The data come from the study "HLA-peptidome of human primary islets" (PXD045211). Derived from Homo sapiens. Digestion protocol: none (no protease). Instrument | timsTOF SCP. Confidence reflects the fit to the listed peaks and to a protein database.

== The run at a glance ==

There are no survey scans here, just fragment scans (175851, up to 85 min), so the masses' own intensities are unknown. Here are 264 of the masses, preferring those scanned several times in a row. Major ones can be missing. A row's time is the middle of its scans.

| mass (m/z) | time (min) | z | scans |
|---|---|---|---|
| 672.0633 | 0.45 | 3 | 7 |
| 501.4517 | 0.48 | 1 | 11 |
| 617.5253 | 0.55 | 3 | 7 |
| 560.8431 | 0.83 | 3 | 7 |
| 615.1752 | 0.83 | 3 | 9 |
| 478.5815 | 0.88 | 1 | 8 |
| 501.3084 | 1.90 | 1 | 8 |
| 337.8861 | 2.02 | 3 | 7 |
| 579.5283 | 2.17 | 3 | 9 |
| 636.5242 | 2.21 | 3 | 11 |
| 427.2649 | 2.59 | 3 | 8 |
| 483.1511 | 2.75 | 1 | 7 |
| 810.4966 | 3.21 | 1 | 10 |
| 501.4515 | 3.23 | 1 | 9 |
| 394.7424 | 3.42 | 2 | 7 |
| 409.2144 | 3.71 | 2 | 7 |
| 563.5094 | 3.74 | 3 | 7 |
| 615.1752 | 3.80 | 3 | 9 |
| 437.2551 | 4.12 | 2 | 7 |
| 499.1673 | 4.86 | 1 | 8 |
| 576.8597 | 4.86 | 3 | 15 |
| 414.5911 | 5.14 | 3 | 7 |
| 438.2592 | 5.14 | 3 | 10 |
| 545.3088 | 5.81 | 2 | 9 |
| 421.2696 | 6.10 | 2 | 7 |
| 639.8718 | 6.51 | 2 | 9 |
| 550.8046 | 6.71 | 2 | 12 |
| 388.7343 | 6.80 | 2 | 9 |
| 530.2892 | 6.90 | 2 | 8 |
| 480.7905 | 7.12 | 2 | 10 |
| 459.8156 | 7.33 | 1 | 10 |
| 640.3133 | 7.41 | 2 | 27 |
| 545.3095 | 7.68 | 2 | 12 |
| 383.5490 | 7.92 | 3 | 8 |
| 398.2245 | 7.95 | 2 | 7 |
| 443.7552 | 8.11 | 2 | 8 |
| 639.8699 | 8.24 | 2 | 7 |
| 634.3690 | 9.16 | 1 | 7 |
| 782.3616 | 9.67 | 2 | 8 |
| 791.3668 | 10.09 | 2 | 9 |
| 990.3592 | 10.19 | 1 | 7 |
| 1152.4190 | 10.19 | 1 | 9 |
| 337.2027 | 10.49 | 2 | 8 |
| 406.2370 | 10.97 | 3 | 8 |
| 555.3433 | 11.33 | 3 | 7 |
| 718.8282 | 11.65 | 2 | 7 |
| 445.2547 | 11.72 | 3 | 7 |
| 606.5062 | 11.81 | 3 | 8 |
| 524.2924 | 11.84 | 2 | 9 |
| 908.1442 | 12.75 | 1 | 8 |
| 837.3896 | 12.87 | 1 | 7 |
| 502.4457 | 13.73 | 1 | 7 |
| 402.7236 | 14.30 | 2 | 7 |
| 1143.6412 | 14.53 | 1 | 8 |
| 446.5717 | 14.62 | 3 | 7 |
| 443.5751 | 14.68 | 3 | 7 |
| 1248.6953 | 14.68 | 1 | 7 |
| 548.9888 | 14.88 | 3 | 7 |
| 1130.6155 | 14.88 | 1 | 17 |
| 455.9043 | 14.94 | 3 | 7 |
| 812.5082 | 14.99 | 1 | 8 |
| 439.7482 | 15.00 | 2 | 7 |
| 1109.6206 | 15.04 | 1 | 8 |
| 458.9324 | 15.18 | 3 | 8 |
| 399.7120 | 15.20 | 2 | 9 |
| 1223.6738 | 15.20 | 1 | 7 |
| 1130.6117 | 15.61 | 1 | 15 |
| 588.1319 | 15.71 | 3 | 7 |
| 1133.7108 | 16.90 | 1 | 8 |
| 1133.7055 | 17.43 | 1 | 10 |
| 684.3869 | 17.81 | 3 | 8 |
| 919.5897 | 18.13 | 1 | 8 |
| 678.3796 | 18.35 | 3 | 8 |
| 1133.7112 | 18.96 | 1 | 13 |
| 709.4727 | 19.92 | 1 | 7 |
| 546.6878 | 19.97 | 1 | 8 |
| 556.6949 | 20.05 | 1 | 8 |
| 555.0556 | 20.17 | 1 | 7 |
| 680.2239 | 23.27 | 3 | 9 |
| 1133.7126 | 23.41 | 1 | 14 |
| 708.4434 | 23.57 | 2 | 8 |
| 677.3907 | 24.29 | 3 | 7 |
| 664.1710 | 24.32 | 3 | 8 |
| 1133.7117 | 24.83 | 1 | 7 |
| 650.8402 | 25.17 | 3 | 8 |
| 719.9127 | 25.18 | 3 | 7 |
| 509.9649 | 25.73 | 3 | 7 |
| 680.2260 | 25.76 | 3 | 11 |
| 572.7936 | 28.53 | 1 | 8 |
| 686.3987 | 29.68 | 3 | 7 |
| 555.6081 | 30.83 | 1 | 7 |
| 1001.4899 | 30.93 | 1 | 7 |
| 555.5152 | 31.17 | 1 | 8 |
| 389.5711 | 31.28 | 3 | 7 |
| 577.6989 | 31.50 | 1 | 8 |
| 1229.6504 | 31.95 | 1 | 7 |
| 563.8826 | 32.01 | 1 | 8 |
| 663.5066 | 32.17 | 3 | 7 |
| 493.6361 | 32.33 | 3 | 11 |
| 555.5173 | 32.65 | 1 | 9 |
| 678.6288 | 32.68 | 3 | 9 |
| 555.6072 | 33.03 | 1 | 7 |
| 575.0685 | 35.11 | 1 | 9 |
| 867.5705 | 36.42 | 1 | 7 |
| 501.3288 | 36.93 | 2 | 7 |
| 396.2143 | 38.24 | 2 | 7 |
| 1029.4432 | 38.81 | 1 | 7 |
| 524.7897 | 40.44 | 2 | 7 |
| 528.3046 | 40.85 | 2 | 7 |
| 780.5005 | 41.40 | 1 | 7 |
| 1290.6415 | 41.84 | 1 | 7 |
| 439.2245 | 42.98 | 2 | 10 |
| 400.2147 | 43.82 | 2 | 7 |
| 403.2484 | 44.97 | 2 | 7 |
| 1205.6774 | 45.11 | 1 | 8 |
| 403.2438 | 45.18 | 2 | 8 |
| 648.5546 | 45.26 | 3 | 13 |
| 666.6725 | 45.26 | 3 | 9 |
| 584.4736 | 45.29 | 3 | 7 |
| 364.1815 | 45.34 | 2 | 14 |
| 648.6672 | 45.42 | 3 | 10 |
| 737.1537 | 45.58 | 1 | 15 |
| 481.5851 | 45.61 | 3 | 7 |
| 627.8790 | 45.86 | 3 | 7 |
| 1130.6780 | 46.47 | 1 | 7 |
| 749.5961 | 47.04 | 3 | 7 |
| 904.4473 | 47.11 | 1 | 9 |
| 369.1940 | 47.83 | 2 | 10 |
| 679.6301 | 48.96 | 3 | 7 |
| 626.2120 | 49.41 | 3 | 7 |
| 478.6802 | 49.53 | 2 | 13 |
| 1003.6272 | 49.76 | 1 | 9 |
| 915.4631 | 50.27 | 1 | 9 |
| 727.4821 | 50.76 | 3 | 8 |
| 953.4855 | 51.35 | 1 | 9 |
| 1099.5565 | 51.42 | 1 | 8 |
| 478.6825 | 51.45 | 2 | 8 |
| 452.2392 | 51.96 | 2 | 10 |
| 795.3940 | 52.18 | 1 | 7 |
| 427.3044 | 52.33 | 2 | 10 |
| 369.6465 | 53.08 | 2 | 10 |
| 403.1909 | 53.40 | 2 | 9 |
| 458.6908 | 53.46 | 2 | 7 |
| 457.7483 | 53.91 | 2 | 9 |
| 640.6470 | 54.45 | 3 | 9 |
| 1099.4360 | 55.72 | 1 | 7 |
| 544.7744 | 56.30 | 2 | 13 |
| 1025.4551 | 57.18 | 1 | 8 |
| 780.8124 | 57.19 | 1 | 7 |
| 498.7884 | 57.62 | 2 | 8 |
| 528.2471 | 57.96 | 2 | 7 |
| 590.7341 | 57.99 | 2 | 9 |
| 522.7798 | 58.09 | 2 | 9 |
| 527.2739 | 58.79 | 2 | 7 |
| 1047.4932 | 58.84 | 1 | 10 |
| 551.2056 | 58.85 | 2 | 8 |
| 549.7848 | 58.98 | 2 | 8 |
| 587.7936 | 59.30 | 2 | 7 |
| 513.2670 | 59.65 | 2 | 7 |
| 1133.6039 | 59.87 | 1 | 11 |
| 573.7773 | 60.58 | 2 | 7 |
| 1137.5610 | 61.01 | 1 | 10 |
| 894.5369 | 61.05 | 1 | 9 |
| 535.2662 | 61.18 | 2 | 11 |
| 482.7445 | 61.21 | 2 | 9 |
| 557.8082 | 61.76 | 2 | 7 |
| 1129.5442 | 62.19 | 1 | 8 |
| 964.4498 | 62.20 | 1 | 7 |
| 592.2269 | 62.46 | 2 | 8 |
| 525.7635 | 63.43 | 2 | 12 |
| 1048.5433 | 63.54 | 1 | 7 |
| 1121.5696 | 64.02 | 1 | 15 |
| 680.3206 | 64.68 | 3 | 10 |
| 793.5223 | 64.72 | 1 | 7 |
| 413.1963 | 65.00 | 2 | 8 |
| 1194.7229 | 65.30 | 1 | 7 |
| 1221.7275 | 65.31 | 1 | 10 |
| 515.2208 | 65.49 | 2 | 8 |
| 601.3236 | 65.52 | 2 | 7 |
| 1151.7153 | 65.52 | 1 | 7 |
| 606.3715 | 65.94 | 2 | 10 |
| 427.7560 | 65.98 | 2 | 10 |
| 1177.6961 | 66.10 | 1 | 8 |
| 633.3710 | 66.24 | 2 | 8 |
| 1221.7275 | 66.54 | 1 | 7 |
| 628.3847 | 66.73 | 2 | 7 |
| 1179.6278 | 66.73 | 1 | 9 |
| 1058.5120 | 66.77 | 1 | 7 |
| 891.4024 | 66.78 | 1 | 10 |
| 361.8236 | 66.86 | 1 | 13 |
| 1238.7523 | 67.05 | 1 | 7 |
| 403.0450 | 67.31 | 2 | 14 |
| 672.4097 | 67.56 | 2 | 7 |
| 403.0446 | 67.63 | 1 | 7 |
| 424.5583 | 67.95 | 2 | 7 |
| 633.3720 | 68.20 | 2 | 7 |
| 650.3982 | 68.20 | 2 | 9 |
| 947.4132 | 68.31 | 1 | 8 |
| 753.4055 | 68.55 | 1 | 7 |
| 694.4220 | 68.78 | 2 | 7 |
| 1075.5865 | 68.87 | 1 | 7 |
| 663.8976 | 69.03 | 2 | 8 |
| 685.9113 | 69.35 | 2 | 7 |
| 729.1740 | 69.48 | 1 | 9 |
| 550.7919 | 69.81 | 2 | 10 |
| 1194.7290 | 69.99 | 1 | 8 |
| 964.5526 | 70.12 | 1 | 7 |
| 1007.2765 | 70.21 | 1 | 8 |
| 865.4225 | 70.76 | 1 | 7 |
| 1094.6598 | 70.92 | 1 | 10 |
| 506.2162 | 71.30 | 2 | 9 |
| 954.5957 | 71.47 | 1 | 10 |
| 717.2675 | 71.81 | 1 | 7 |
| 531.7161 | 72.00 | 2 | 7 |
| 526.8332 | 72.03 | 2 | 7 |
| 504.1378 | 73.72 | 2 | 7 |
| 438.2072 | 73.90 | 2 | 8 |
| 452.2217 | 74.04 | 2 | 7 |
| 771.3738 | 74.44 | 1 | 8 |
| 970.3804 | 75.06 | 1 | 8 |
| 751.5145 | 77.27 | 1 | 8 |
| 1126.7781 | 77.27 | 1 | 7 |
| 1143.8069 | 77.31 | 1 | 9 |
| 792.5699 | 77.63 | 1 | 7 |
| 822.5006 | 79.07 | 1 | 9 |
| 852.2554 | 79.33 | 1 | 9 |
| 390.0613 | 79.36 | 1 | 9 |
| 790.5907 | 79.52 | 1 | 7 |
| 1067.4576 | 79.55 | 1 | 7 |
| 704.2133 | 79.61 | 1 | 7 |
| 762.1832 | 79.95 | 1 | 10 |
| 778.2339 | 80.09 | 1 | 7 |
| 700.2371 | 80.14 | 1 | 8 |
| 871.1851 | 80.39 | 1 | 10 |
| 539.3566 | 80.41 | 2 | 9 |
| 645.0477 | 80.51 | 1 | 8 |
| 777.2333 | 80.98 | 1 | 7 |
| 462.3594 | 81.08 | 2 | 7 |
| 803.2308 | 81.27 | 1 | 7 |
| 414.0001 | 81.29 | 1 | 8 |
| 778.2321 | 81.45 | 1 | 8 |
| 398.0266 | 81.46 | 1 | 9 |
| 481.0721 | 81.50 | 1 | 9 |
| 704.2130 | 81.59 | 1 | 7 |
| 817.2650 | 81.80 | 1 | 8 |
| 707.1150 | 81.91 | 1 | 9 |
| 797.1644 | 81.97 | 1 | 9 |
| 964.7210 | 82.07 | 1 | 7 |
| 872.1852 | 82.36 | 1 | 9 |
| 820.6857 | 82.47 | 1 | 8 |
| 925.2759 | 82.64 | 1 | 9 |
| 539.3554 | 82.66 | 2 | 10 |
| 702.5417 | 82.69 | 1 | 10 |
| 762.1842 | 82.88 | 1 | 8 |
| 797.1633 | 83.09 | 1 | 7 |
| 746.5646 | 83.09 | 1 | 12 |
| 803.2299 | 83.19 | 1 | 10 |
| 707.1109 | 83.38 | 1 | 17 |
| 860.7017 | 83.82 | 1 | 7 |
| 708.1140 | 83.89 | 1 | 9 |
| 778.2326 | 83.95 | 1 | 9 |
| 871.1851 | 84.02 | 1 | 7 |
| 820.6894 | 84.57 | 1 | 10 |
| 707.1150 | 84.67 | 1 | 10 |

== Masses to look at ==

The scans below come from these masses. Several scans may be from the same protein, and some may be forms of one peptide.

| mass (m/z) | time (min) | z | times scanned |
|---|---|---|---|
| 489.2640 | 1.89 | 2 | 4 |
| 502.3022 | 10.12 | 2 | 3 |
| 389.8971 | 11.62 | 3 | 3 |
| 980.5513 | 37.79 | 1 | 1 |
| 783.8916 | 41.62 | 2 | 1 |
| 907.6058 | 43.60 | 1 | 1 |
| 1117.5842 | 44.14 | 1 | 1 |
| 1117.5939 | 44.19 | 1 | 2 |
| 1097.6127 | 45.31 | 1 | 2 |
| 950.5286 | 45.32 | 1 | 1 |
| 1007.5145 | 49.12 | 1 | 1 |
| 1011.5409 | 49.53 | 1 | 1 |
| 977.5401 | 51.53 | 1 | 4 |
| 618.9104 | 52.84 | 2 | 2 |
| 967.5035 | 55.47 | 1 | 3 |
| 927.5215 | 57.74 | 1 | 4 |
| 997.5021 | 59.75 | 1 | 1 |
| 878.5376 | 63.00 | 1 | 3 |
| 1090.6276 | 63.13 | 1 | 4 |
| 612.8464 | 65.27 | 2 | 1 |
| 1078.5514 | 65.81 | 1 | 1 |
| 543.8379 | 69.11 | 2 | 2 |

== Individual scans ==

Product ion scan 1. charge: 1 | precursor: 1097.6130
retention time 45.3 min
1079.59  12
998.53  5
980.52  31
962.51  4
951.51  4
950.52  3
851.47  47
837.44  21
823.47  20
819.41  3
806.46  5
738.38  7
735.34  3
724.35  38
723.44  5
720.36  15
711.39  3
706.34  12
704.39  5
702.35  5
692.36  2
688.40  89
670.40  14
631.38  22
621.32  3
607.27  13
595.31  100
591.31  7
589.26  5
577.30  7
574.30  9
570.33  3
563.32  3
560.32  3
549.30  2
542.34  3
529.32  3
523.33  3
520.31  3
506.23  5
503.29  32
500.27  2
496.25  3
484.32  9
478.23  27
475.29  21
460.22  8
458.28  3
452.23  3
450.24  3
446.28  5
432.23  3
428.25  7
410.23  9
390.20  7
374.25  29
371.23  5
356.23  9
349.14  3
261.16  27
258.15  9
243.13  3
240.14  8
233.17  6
Fragment ions:
595.31 y5
724.35 y6
837.44 y7
950.52 y8
261.16 b2
374.25 b3
503.29 b4
631.38 b5
688.40 b6
851.47 b7
980.52 b8
577.30 y5-H2O
706.34 y6-H2O
670.40 b6-H2O
962.51 b8-H2O
233.17 a2
475.29 a4
823.47 a7
1079.59 prec-H2O
240.14 internal EK-H2O
243.13 internal LE
258.15 internal EK
356.23 internal LLE
371.23 internal LEK
428.25 internal LEKG
478.23 internal EKGY
484.32 internal LLEK
Best candidate: FLLEKGYEV
Match probability: 0.90
Next best: none
Protein: GDP-mannose 4,6 dehydratase (GMDS, O60547)

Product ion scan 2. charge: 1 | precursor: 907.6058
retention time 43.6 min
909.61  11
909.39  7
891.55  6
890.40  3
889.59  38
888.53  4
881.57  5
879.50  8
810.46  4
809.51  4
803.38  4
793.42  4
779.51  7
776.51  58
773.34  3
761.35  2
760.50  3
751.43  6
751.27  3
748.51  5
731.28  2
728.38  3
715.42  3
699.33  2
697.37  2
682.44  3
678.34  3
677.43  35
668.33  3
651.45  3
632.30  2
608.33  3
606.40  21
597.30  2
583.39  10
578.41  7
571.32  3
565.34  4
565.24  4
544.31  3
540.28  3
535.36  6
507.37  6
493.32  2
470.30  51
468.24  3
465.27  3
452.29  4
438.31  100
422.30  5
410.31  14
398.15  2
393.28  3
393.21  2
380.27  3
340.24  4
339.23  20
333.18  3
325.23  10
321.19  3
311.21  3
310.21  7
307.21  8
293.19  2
Fragment ions:
470.30 y5
583.39 y6
682.44 y7
779.51 y8
325.23 b3
438.31 b4
535.36 b5
606.40 b6
677.43 b7
776.51 b8
410.31 a4
507.37 a5
578.41 a6
748.51 a8
889.59 prec-H2O
310.21 internal PVI
Best candidate: KPVIPAAVL
Match probability: 0.99
Next best: none
Protein: Protein C-ets-2 (ETS2, P15036)

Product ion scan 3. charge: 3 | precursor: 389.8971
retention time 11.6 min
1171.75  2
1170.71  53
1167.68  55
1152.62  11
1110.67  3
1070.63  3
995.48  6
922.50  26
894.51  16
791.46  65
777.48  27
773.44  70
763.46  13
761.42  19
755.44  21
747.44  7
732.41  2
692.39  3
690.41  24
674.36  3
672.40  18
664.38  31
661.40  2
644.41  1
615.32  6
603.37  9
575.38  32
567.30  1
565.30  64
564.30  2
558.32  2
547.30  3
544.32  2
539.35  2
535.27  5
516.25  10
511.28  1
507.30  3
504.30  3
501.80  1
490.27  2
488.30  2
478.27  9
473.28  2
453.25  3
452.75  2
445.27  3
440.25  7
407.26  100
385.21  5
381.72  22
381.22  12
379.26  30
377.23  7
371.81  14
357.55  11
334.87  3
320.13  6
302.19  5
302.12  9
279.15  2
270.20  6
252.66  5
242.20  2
Fragment ions:
377.23 y3
478.27 y4
565.30 y5
664.38 y6
761.42 y7
381.22 y7^2
270.20 b2
407.26 b3
504.30 b4
252.66 b4^2
603.37 b5
302.19 b5^2
690.41 b6
791.46 b7
922.50 b8
511.28 b9^2
547.30 y5-H2O
672.40 b6-H2O
773.44 b7-H2O
452.75 b8-H2O^2
242.20 a2
379.26 a3
575.38 a5
763.46 a7
894.51 a8
1167.68 prec
302.12 internal STM-H2O
320.13 internal STM
385.21 internal PVST
516.25 internal PVSTM
615.32 internal PVSTMV
453.25 b8-H2O^2+i
Best candidate: RIHPVSTMVK
Match probability: 0.99
Next best: none
Protein: L-lactate dehydrogenase B chain (LDHB, P07195)

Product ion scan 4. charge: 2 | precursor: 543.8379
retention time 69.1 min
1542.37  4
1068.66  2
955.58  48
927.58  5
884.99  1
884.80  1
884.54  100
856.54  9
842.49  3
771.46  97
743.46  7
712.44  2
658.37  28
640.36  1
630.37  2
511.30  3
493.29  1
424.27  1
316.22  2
Fragment ions:
316.22 y3
424.27 b4
511.30 b5
658.37 b6
771.46 b7
884.54 b8
955.58 b9
493.29 b5-H2O
640.36 b6-H2O
630.37 a6
743.46 a7
856.54 a8
927.58 a9
Best candidate: RPGLSFLLAL
Match probability: 0.99
Next best: none
Protein: Olfactomedin-4 (OLFM4, Q6UX06)

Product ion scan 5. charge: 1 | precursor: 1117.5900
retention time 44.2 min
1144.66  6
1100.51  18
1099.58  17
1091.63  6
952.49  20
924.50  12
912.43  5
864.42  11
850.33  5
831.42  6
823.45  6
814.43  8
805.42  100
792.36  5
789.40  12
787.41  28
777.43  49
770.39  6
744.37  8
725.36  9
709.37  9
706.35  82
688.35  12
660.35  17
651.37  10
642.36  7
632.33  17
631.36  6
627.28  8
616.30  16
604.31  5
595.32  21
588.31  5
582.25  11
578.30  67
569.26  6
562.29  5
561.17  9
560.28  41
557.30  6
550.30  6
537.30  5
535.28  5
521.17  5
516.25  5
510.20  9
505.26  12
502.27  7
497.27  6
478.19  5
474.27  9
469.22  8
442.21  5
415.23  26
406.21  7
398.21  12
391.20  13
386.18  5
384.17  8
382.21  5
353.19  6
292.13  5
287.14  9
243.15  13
Fragment ions:
831.42 y6
287.14 b3
415.23 b4
578.30 b5
706.35 b6
805.42 b7
952.49 b8
814.43 y6-NH3
398.21 b4-NH3
560.28 b5-H2O
688.35 b6-H2O
787.41 b7-H2O
550.30 a5
777.43 a7
924.50 a8
1099.58 prec-H2O
1100.51 prec-NH3
243.15 internal NK
292.13 internal YQ
391.20 internal YQV
406.21 internal NKY
Best candidate: TANKYQVFF
Match probability: 0.99
Next best: none
Protein: Hepatoma-derived growth factor (HDGF, P51858)

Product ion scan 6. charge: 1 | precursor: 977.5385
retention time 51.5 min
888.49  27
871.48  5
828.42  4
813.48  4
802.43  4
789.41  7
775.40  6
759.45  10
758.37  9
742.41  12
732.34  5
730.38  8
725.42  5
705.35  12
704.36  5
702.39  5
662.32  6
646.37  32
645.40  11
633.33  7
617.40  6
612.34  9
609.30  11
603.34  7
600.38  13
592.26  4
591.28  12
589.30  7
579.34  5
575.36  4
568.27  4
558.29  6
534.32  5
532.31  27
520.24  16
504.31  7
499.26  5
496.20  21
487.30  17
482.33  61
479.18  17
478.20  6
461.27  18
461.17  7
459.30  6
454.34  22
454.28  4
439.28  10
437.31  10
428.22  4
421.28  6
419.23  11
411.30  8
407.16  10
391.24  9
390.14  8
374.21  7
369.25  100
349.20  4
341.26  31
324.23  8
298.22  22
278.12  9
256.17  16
Fragment ions:
496.20 y4
609.30 y5
256.17 b3
369.25 b4
482.33 b5
645.40 b6
759.45 b7
888.49 b8
478.20 y4-H2O
479.18 y4-NH3
591.28 y5-H2O
592.26 y5-NH3
704.36 y6-H2O
705.35 y6-NH3
775.40 y7-H2O
742.41 b7-NH3
871.48 b8-NH3
341.26 a4
454.34 a5
278.12 internal YN
298.22 internal LAL
407.16 internal YNE
411.30 internal LALI
461.27 internal ALIY
520.24 internal IYNE
Best candidate: ALALIYNEA
Match probability: 0.99
Next best: none
Protein: Protein S100-A6 (S100A6, P06703)

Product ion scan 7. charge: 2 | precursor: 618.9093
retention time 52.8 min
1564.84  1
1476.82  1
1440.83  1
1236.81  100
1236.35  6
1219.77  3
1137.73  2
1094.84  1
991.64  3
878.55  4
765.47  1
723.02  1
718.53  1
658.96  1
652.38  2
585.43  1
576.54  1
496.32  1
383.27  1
Fragment ions:
585.43 y5
383.27 b3
652.38 b6
765.47 b7
878.55 b8
991.64 b9
496.32 b9^2
1236.81 prec
Best candidate: RLLPGDIILKV
Match probability: 0.90
Next best: none
Protein: E3 ubiquitin-protein ligase LNX (LNX1, Q8TBB1)

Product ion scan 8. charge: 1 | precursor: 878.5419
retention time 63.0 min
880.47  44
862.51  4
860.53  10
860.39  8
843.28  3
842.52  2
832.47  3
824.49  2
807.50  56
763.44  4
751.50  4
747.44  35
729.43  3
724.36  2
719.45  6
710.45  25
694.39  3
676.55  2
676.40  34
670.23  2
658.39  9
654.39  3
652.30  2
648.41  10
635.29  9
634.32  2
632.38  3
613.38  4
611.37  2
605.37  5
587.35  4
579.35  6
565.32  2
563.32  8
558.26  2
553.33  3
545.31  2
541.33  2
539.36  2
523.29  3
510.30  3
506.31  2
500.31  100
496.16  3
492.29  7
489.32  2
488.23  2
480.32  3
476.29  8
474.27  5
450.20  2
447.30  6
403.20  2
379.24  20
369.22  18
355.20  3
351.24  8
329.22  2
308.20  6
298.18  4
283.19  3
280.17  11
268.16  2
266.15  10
Fragment ions:
500.31 y5
710.45 y7
807.50 y8
266.15 b3
379.24 b4
476.29 b5
563.32 b6
676.40 b7
747.44 b8
545.31 b6-H2O
658.39 b7-H2O
729.43 b8-H2O
351.24 a4
648.41 a7
719.45 a8
860.53 prec-H2O
280.17 internal LPS-H2O
298.18 internal LPS
308.20 internal PPL
369.22 internal PSLA
492.29 internal PPLPS
579.35 internal PLPSLA
605.37 internal PPLPSL
Best candidate: APPLPSLAL
Match probability: 0.99
Next best: none
Protein: A-kinase anchor protein 1, mitochondrial (AKAP1, Q92667)

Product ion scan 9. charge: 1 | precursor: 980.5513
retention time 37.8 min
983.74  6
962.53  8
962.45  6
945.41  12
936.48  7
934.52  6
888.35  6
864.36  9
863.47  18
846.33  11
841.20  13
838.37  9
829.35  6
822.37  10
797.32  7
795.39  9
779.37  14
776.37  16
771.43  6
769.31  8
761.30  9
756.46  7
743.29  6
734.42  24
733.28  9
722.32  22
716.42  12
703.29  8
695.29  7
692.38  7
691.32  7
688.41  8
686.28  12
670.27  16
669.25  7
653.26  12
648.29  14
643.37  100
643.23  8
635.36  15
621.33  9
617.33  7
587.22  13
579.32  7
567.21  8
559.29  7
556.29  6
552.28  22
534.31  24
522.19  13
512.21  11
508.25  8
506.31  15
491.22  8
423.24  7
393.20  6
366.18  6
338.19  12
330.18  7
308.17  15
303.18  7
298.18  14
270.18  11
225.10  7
Fragment ions:
643.37 y6
756.46 y7
225.10 b2
338.19 b3
534.31 b5
635.36 b6
734.42 b7
863.47 b8
617.33 b6-H2O
716.42 b7-H2O
506.31 a5
962.53 prec-H2O
298.18 internal SIP
Best candidate: HSIPVTVEV
Match probability: 0.98
Next best: none
Protein: Histone deacetylase 5 (HDAC5, Q9UQL6)

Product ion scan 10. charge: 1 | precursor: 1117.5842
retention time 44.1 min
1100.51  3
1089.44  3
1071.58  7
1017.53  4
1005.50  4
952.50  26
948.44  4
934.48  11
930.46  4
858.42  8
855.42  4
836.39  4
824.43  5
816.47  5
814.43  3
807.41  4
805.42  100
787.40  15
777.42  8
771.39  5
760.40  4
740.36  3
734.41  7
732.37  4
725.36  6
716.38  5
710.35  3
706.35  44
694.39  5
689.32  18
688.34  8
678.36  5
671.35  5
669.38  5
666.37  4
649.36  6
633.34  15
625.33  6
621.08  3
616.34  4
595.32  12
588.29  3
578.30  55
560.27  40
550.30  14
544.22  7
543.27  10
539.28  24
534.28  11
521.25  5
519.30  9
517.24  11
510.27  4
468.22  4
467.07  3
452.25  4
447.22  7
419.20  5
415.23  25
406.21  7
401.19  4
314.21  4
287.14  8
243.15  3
Same precursor as scan 5 and at about the same time. Recurring here: that scan's b3, b4, b5, b6, b7 and b8.
Fragment ions:
287.14 b3
415.23 b4
578.30 b5
706.35 b6
805.42 b7
952.50 b8
814.43 y6-NH3
688.34 b6-H2O
689.32 b6-NH3
787.40 b7-H2O
934.48 b8-H2O
550.30 a5
678.36 a6
777.42 a7
243.15 internal NK
406.21 internal NKY
519.30 internal KYQV
534.28 internal NKYQ
Best candidate: TANKYQVFF
Match probability: 0.99
Next best: none
Protein: Hepatoma-derived growth factor (HDGF, P51858)

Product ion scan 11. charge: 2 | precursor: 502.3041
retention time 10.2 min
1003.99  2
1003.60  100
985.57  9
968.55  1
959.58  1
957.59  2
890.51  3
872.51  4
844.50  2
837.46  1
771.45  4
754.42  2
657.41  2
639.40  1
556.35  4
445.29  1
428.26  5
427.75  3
Fragment ions:
428.26 b4
556.35 b5
657.41 b6
771.45 b7
872.51 b8
639.40 b6-H2O
754.42 b7-NH3
427.75 b8-H2O^2
844.50 a8
1003.60 prec
Best candidate: ARSLKTNTL
Match probability: 0.99
Next best: none
Protein: Vesicle transport protein USE1 (USE1, Q9NZ43)

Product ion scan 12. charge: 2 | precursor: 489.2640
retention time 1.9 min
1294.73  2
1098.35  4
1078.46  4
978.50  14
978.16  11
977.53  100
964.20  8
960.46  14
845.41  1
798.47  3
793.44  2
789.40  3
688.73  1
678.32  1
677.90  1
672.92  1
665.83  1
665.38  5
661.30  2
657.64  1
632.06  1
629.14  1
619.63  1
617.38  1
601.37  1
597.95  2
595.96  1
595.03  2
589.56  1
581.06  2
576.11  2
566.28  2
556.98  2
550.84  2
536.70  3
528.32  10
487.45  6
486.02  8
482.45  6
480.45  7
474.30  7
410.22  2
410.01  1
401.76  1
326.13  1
Fragment ions:
528.32 y5
665.38 y6
793.44 y7
661.30 b6
789.40 b7
977.53 prec
Best candidate: SPQHPNKGL
Match probability: 0.90
Next best: none
Protein: Olfactomedin-4 (OLFM4, Q6UX06)

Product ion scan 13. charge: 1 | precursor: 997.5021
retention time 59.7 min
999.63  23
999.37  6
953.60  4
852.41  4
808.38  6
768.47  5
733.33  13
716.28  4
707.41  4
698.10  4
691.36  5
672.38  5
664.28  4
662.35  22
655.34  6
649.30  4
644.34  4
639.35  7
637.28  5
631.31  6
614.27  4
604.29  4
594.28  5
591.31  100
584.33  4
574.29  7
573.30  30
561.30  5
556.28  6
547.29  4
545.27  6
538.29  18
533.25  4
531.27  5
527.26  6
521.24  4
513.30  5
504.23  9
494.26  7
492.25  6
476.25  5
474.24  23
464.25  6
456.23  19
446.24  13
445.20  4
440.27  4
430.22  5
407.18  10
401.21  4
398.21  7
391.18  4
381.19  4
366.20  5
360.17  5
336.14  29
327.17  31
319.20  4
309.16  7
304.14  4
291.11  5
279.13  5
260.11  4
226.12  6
Fragment ions:
366.20 y3
494.26 y4
591.31 y5
662.35 y6
336.14 b3
407.18 b4
504.23 b5
733.33 b7
476.25 y4-H2O
573.30 y5-H2O
574.29 y5-NH3
644.34 y6-H2O
614.27 b6-H2O
226.12 internal PQ
309.16 internal PQT-H2O
327.17 internal PQT
474.24 internal PQTF
Best candidate: GMFAPQTFV
Match probability: 0.99
Next best: none
Protein: Ski-like protein (SKIL, P12757)

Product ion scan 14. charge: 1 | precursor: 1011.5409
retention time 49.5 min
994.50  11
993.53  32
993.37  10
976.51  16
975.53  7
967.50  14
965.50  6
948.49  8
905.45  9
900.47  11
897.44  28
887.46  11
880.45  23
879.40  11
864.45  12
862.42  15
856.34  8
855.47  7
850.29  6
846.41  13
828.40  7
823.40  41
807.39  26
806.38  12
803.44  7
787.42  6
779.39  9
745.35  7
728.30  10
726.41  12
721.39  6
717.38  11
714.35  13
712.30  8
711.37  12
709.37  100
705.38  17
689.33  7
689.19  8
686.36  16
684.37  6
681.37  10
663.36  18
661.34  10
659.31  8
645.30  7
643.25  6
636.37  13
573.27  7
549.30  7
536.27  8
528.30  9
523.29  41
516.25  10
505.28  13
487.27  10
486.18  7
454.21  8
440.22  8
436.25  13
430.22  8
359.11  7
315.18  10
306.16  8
Fragment ions:
803.44 y7
436.25 b4
523.29 b5
709.37 b6
823.40 b7
686.36 y6-H2O
505.28 b5-H2O
806.38 b7-NH3
862.42 b8-H2O
681.37 a6
994.50 prec-NH3
516.25 internal KSWN
Best candidate: [Gln->pyro-Glu]-QPVKSWNGL
Match probability: 0.99
Next best: none
Protein: Trafficking protein particle complex subunit 10 (TRAPPC10, P48553)

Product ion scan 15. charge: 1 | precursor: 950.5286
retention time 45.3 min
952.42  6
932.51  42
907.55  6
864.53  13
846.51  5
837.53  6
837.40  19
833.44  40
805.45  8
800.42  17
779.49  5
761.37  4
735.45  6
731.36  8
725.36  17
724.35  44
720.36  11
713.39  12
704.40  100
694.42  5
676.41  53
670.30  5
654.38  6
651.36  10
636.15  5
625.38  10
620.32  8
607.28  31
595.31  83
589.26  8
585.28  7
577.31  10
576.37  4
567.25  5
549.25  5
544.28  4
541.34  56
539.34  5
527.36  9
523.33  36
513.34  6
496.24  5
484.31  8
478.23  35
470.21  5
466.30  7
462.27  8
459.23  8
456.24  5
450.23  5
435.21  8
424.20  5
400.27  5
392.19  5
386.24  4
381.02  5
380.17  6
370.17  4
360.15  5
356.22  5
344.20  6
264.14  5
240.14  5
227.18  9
Compared with scan 1, the neutral mass is about 147.08 Da lighter. The peaks in common include that scan's y5 and y6. Shifted by that mass: scan 1's b5 to 484.31 (b4 here), b7 to 704.40 (b6 here), b8 to 833.44 (b7 here).
Fragment ions:
595.31 y5
724.35 y6
227.18 b2
356.22 b3
484.31 b4
541.34 b5
704.40 b6
833.44 b7
392.19 y3-H2O
577.31 y5-H2O
466.30 b4-H2O
523.33 b5-H2O
513.34 a5
676.41 a6
805.45 a7
932.51 prec-H2O
478.23 internal EKGY
725.36 y6+i
Best candidate: LLEKGYEV
Match probability: 0.99
Next best: none
Protein: GDP-mannose 4,6 dehydratase (GMDS, O60547)

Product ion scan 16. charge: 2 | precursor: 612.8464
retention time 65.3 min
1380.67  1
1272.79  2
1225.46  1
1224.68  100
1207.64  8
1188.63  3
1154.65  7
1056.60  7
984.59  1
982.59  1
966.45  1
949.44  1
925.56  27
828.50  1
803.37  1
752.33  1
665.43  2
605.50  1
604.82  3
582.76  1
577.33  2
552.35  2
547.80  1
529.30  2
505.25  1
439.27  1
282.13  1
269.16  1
Fragment ions:
269.16 y2
439.27 y4
552.35 y5
665.43 y6
828.50 y7
925.56 y8
1056.60 y9
577.33 y10^2
282.13 b3-H2O
1224.68 prec
505.25 internal MPYL
Best candidate: APMPYLIGIHL
Match probability: 0.99
Next best: none
Protein: DENN domain-containing protein 1A (DENND1A, Q8TEH3)

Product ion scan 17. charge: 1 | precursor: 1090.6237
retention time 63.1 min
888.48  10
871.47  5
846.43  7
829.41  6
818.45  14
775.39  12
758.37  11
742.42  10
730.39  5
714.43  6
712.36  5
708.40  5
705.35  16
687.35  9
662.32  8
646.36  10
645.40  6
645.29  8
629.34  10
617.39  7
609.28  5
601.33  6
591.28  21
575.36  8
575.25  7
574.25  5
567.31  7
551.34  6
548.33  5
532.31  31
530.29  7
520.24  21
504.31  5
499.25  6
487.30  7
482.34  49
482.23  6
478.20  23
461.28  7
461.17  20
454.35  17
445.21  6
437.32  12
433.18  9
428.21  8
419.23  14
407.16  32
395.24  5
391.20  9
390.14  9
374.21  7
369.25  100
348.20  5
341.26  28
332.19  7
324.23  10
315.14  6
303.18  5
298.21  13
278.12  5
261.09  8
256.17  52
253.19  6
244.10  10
Relative to scan 6, the neutral mass is about 113.09 Da heavier. The peaks in common include that scan's b3, b4, b5, b6 and b8. Moved by the same mass: scan 6's y4 to 609.28 (y5 here).
Fragment ions:
332.19 y3
609.28 y5
256.17 b3
369.25 b4
482.34 b5
645.40 b6
888.48 b8
428.21 y4-H2O
591.28 y5-H2O
705.35 y6-NH3
818.45 y7-NH3
742.42 b7-NH3
871.47 b8-NH3
341.26 a4
454.35 a5
298.21 internal LAL
315.14 internal NEA
391.20 internal IYN
407.16 internal YNE
461.28 internal ALIY
478.20 internal YNEA
520.24 internal IYNE
Best candidate: ALALIYNEAL
Match probability: 0.99
Next best: none
Protein: Protein S100-A6 (S100A6, P06703)

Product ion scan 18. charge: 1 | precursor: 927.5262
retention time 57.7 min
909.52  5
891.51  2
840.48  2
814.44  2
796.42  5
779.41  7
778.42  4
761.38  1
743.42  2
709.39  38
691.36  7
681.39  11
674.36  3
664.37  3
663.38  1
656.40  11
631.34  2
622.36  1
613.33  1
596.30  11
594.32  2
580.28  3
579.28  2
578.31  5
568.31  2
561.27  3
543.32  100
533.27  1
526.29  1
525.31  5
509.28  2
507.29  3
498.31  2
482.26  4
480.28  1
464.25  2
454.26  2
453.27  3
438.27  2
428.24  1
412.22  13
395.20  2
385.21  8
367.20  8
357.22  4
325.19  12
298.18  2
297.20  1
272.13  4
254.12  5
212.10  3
Fragment ions:
543.32 y5
656.40 y6
743.42 y7
840.48 y8
272.13 b3
385.21 b4
482.26 b5
596.30 b6
709.39 b7
796.42 b8
428.24 y4-H2O
525.31 y5-H2O
526.29 y5-NH3
367.20 b4-H2O
464.25 b5-H2O
579.28 b6-NH3
691.36 b7-H2O
778.42 b8-H2O
779.41 b8-NH3
357.22 a4
454.26 a5
568.31 a6
681.39 a7
909.52 prec-H2O
212.10 internal PN
298.18 internal PSL
325.19 internal LPN
412.22 internal SLPN
438.27 internal LPNI
509.28 internal PSLPN
622.36 internal PSLPNI
Best candidate: SPSLPNISL
Match probability: 0.99
Next best: none
Protein: Histone deacetylase 5 (HDAC5, Q9UQL6)

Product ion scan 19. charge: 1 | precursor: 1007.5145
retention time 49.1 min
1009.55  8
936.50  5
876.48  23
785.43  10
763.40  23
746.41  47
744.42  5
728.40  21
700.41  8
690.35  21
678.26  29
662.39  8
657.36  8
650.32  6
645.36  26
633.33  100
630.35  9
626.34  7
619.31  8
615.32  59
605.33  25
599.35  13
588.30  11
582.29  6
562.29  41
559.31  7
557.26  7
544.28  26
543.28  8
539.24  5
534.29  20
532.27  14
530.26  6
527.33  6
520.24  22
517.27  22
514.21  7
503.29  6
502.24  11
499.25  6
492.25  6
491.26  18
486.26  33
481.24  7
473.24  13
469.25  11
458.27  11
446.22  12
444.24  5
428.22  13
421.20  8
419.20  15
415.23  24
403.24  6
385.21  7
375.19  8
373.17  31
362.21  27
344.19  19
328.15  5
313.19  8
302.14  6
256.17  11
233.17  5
Fragment ions:
375.19 y4
446.22 y5
517.27 y6
362.21 b3
491.26 b4
562.29 b5
633.33 b6
746.41 b7
428.22 y5-H2O
499.25 y6-H2O
544.28 b5-H2O
615.32 b6-H2O
728.40 b7-H2O
785.43 b8-H2O
233.17 a2
534.29 a5
605.33 a6
256.17 internal AAL
302.14 internal TEA
313.19 internal AALG
373.17 internal TEAA
385.21 internal EAAL
Best candidate: FLTEAALGDA
Match probability: 0.99
Next best: none
Protein: Tissue factor pathway inhibitor 2 (TFPI2, P48307)

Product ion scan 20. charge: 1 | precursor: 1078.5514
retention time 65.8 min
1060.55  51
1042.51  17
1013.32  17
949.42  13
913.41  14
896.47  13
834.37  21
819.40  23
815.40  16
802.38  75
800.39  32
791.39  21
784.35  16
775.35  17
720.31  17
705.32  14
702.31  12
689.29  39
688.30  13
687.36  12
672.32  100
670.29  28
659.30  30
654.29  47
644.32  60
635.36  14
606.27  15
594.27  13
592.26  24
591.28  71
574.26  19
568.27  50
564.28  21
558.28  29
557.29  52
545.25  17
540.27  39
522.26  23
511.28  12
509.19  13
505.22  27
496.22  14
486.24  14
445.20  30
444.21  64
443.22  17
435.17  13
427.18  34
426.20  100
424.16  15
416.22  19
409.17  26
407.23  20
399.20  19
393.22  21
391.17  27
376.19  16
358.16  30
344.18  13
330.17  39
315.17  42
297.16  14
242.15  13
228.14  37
Fragment ions:
407.23 y3
522.26 y4
635.36 y5
228.14 b2
315.17 b3
444.21 b4
557.29 b5
672.32 b6
819.40 b7
242.15 y2-H2O
505.22 y4-NH3
834.37 y7-NH3
426.20 b4-H2O
427.18 b4-NH3
540.27 b5-NH3
654.29 b6-H2O
802.38 b7-NH3
416.22 a4
644.32 a6
791.39 a7
1060.55 prec-H2O
330.17 internal LSE
376.19 internal LDF
391.17 internal DFQ
445.20 internal SELD
Best candidate: NLSELDFQL
Match probability: 0.99
Next best: none
Protein: Trafficking protein particle complex subunit 10 (TRAPPC10, P48553)

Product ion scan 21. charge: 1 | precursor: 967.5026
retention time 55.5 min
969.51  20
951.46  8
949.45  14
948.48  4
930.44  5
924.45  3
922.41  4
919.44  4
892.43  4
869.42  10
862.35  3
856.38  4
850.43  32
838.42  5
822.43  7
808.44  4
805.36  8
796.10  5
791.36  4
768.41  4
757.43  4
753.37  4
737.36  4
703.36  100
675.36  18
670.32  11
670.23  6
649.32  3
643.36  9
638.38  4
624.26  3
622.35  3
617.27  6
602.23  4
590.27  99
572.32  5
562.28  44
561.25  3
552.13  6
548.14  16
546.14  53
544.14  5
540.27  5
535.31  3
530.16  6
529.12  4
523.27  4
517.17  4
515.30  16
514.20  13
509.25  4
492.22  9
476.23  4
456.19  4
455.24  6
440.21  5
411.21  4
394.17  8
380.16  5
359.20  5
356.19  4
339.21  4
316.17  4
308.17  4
Fragment ions:
515.30 y4
572.32 y5
643.36 y6
590.27 b6
703.36 b7
850.43 b8
562.28 a6
675.36 a7
822.43 a8
308.17 internal GHL
455.24 internal GHLF
Best candidate: [Gln->pyro-Glu]-QVNAGHLFV
Match probability: 0.99
Next best: none
Protein: A-kinase anchor protein 1, mitochondrial (AKAP1, Q92667)

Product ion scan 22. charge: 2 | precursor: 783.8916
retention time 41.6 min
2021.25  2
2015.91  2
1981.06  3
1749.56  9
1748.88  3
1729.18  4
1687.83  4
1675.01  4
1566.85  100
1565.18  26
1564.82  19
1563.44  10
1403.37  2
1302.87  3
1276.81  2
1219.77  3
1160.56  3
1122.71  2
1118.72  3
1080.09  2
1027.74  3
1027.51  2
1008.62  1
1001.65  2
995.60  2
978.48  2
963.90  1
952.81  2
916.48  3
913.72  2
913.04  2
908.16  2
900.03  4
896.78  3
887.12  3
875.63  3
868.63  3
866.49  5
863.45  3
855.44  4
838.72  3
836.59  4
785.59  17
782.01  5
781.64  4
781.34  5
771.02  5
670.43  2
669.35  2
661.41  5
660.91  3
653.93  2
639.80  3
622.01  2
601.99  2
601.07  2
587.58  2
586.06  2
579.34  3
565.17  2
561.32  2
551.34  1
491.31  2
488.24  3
Fragment ions: no assignments
Best candidate: not identified

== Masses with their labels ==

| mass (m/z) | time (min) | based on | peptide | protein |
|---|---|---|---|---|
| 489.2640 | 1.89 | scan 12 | SPQHPNKGL | OLFM4 |
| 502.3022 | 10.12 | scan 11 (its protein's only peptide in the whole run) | ARSLKTNTL | USE1 (rests on one peptide) |
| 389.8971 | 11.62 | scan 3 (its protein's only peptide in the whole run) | RIHPVSTMVK | LDHB (rests on one peptide) |
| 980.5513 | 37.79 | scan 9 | HSIPVTVEV | HDAC5 |
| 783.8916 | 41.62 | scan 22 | unknown | - |
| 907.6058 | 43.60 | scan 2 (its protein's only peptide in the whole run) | KPVIPAAVL | ETS2 (rests on one peptide) |
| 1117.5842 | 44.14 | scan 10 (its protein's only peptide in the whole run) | TANKYQVFF | HDGF (rests on one peptide) |
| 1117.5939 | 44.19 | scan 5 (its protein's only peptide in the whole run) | TANKYQVFF | HDGF (rests on one peptide) |
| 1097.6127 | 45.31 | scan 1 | FLLEKGYEV | GMDS |
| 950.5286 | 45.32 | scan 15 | LLEKGYEV | GMDS |
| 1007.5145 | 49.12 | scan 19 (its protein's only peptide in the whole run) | FLTEAALGDA | TFPI2 (rests on one peptide) |
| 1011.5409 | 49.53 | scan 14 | [Gln->pyro-Glu]-QPVKSWNGL | TRAPPC10 |
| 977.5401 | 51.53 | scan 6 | ALALIYNEA | S100A6 |
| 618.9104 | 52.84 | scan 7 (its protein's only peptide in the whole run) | RLLPGDIILKV | LNX1 (rests on one peptide) |
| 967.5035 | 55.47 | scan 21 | [Gln->pyro-Glu]-QVNAGHLFV | AKAP1 |
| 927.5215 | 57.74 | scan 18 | SPSLPNISL | HDAC5 |
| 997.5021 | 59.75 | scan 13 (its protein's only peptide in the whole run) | GMFAPQTFV | SKIL (rests on one peptide) |
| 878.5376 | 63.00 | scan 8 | APPLPSLAL | AKAP1 |
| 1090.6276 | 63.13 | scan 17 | ALALIYNEAL | S100A6 |
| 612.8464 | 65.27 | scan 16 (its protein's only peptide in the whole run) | APMPYLIGIHL | DENND1A (rests on one peptide) |
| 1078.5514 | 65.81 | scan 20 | NLSELDFQL | TRAPPC10 |
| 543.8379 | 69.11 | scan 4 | RPGLSFLLAL | OLFM4 |

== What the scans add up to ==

- Scans 1 and 15: 2 peptides of GDP-mannose 4,6 dehydratase (GMDS, O60547). These scans cover residues 42-50 of its 372 residues.
- Scans 4 and 12: 2 peptides of Olfactomedin-4 (OLFM4, Q6UX06). These scans cover residues 2-11 and 279-287 of its 510 residues.
- Scans 6 and 17: 2 peptides of Protein S100-A6 (S100A6, P06703). These scans cover residues 79-88 of its 90 residues.
- Scans 8 and 21: 2 peptides of A-kinase anchor protein 1, mitochondrial (AKAP1, Q92667). These scans cover residues 685-693 and 717-725 of its 903 residues.
- Scans 9 and 18: 2 peptides of Histone deacetylase 5 (HDAC5, Q9UQL6). These scans cover residues 26-34 and 366-374 of its 1122 residues.
- Scans 14 and 20: 2 peptides of Trafficking protein particle complex subunit 10 (TRAPPC10, P48553). These scans cover residues 274-282 and 966-974 of its 1259 residues.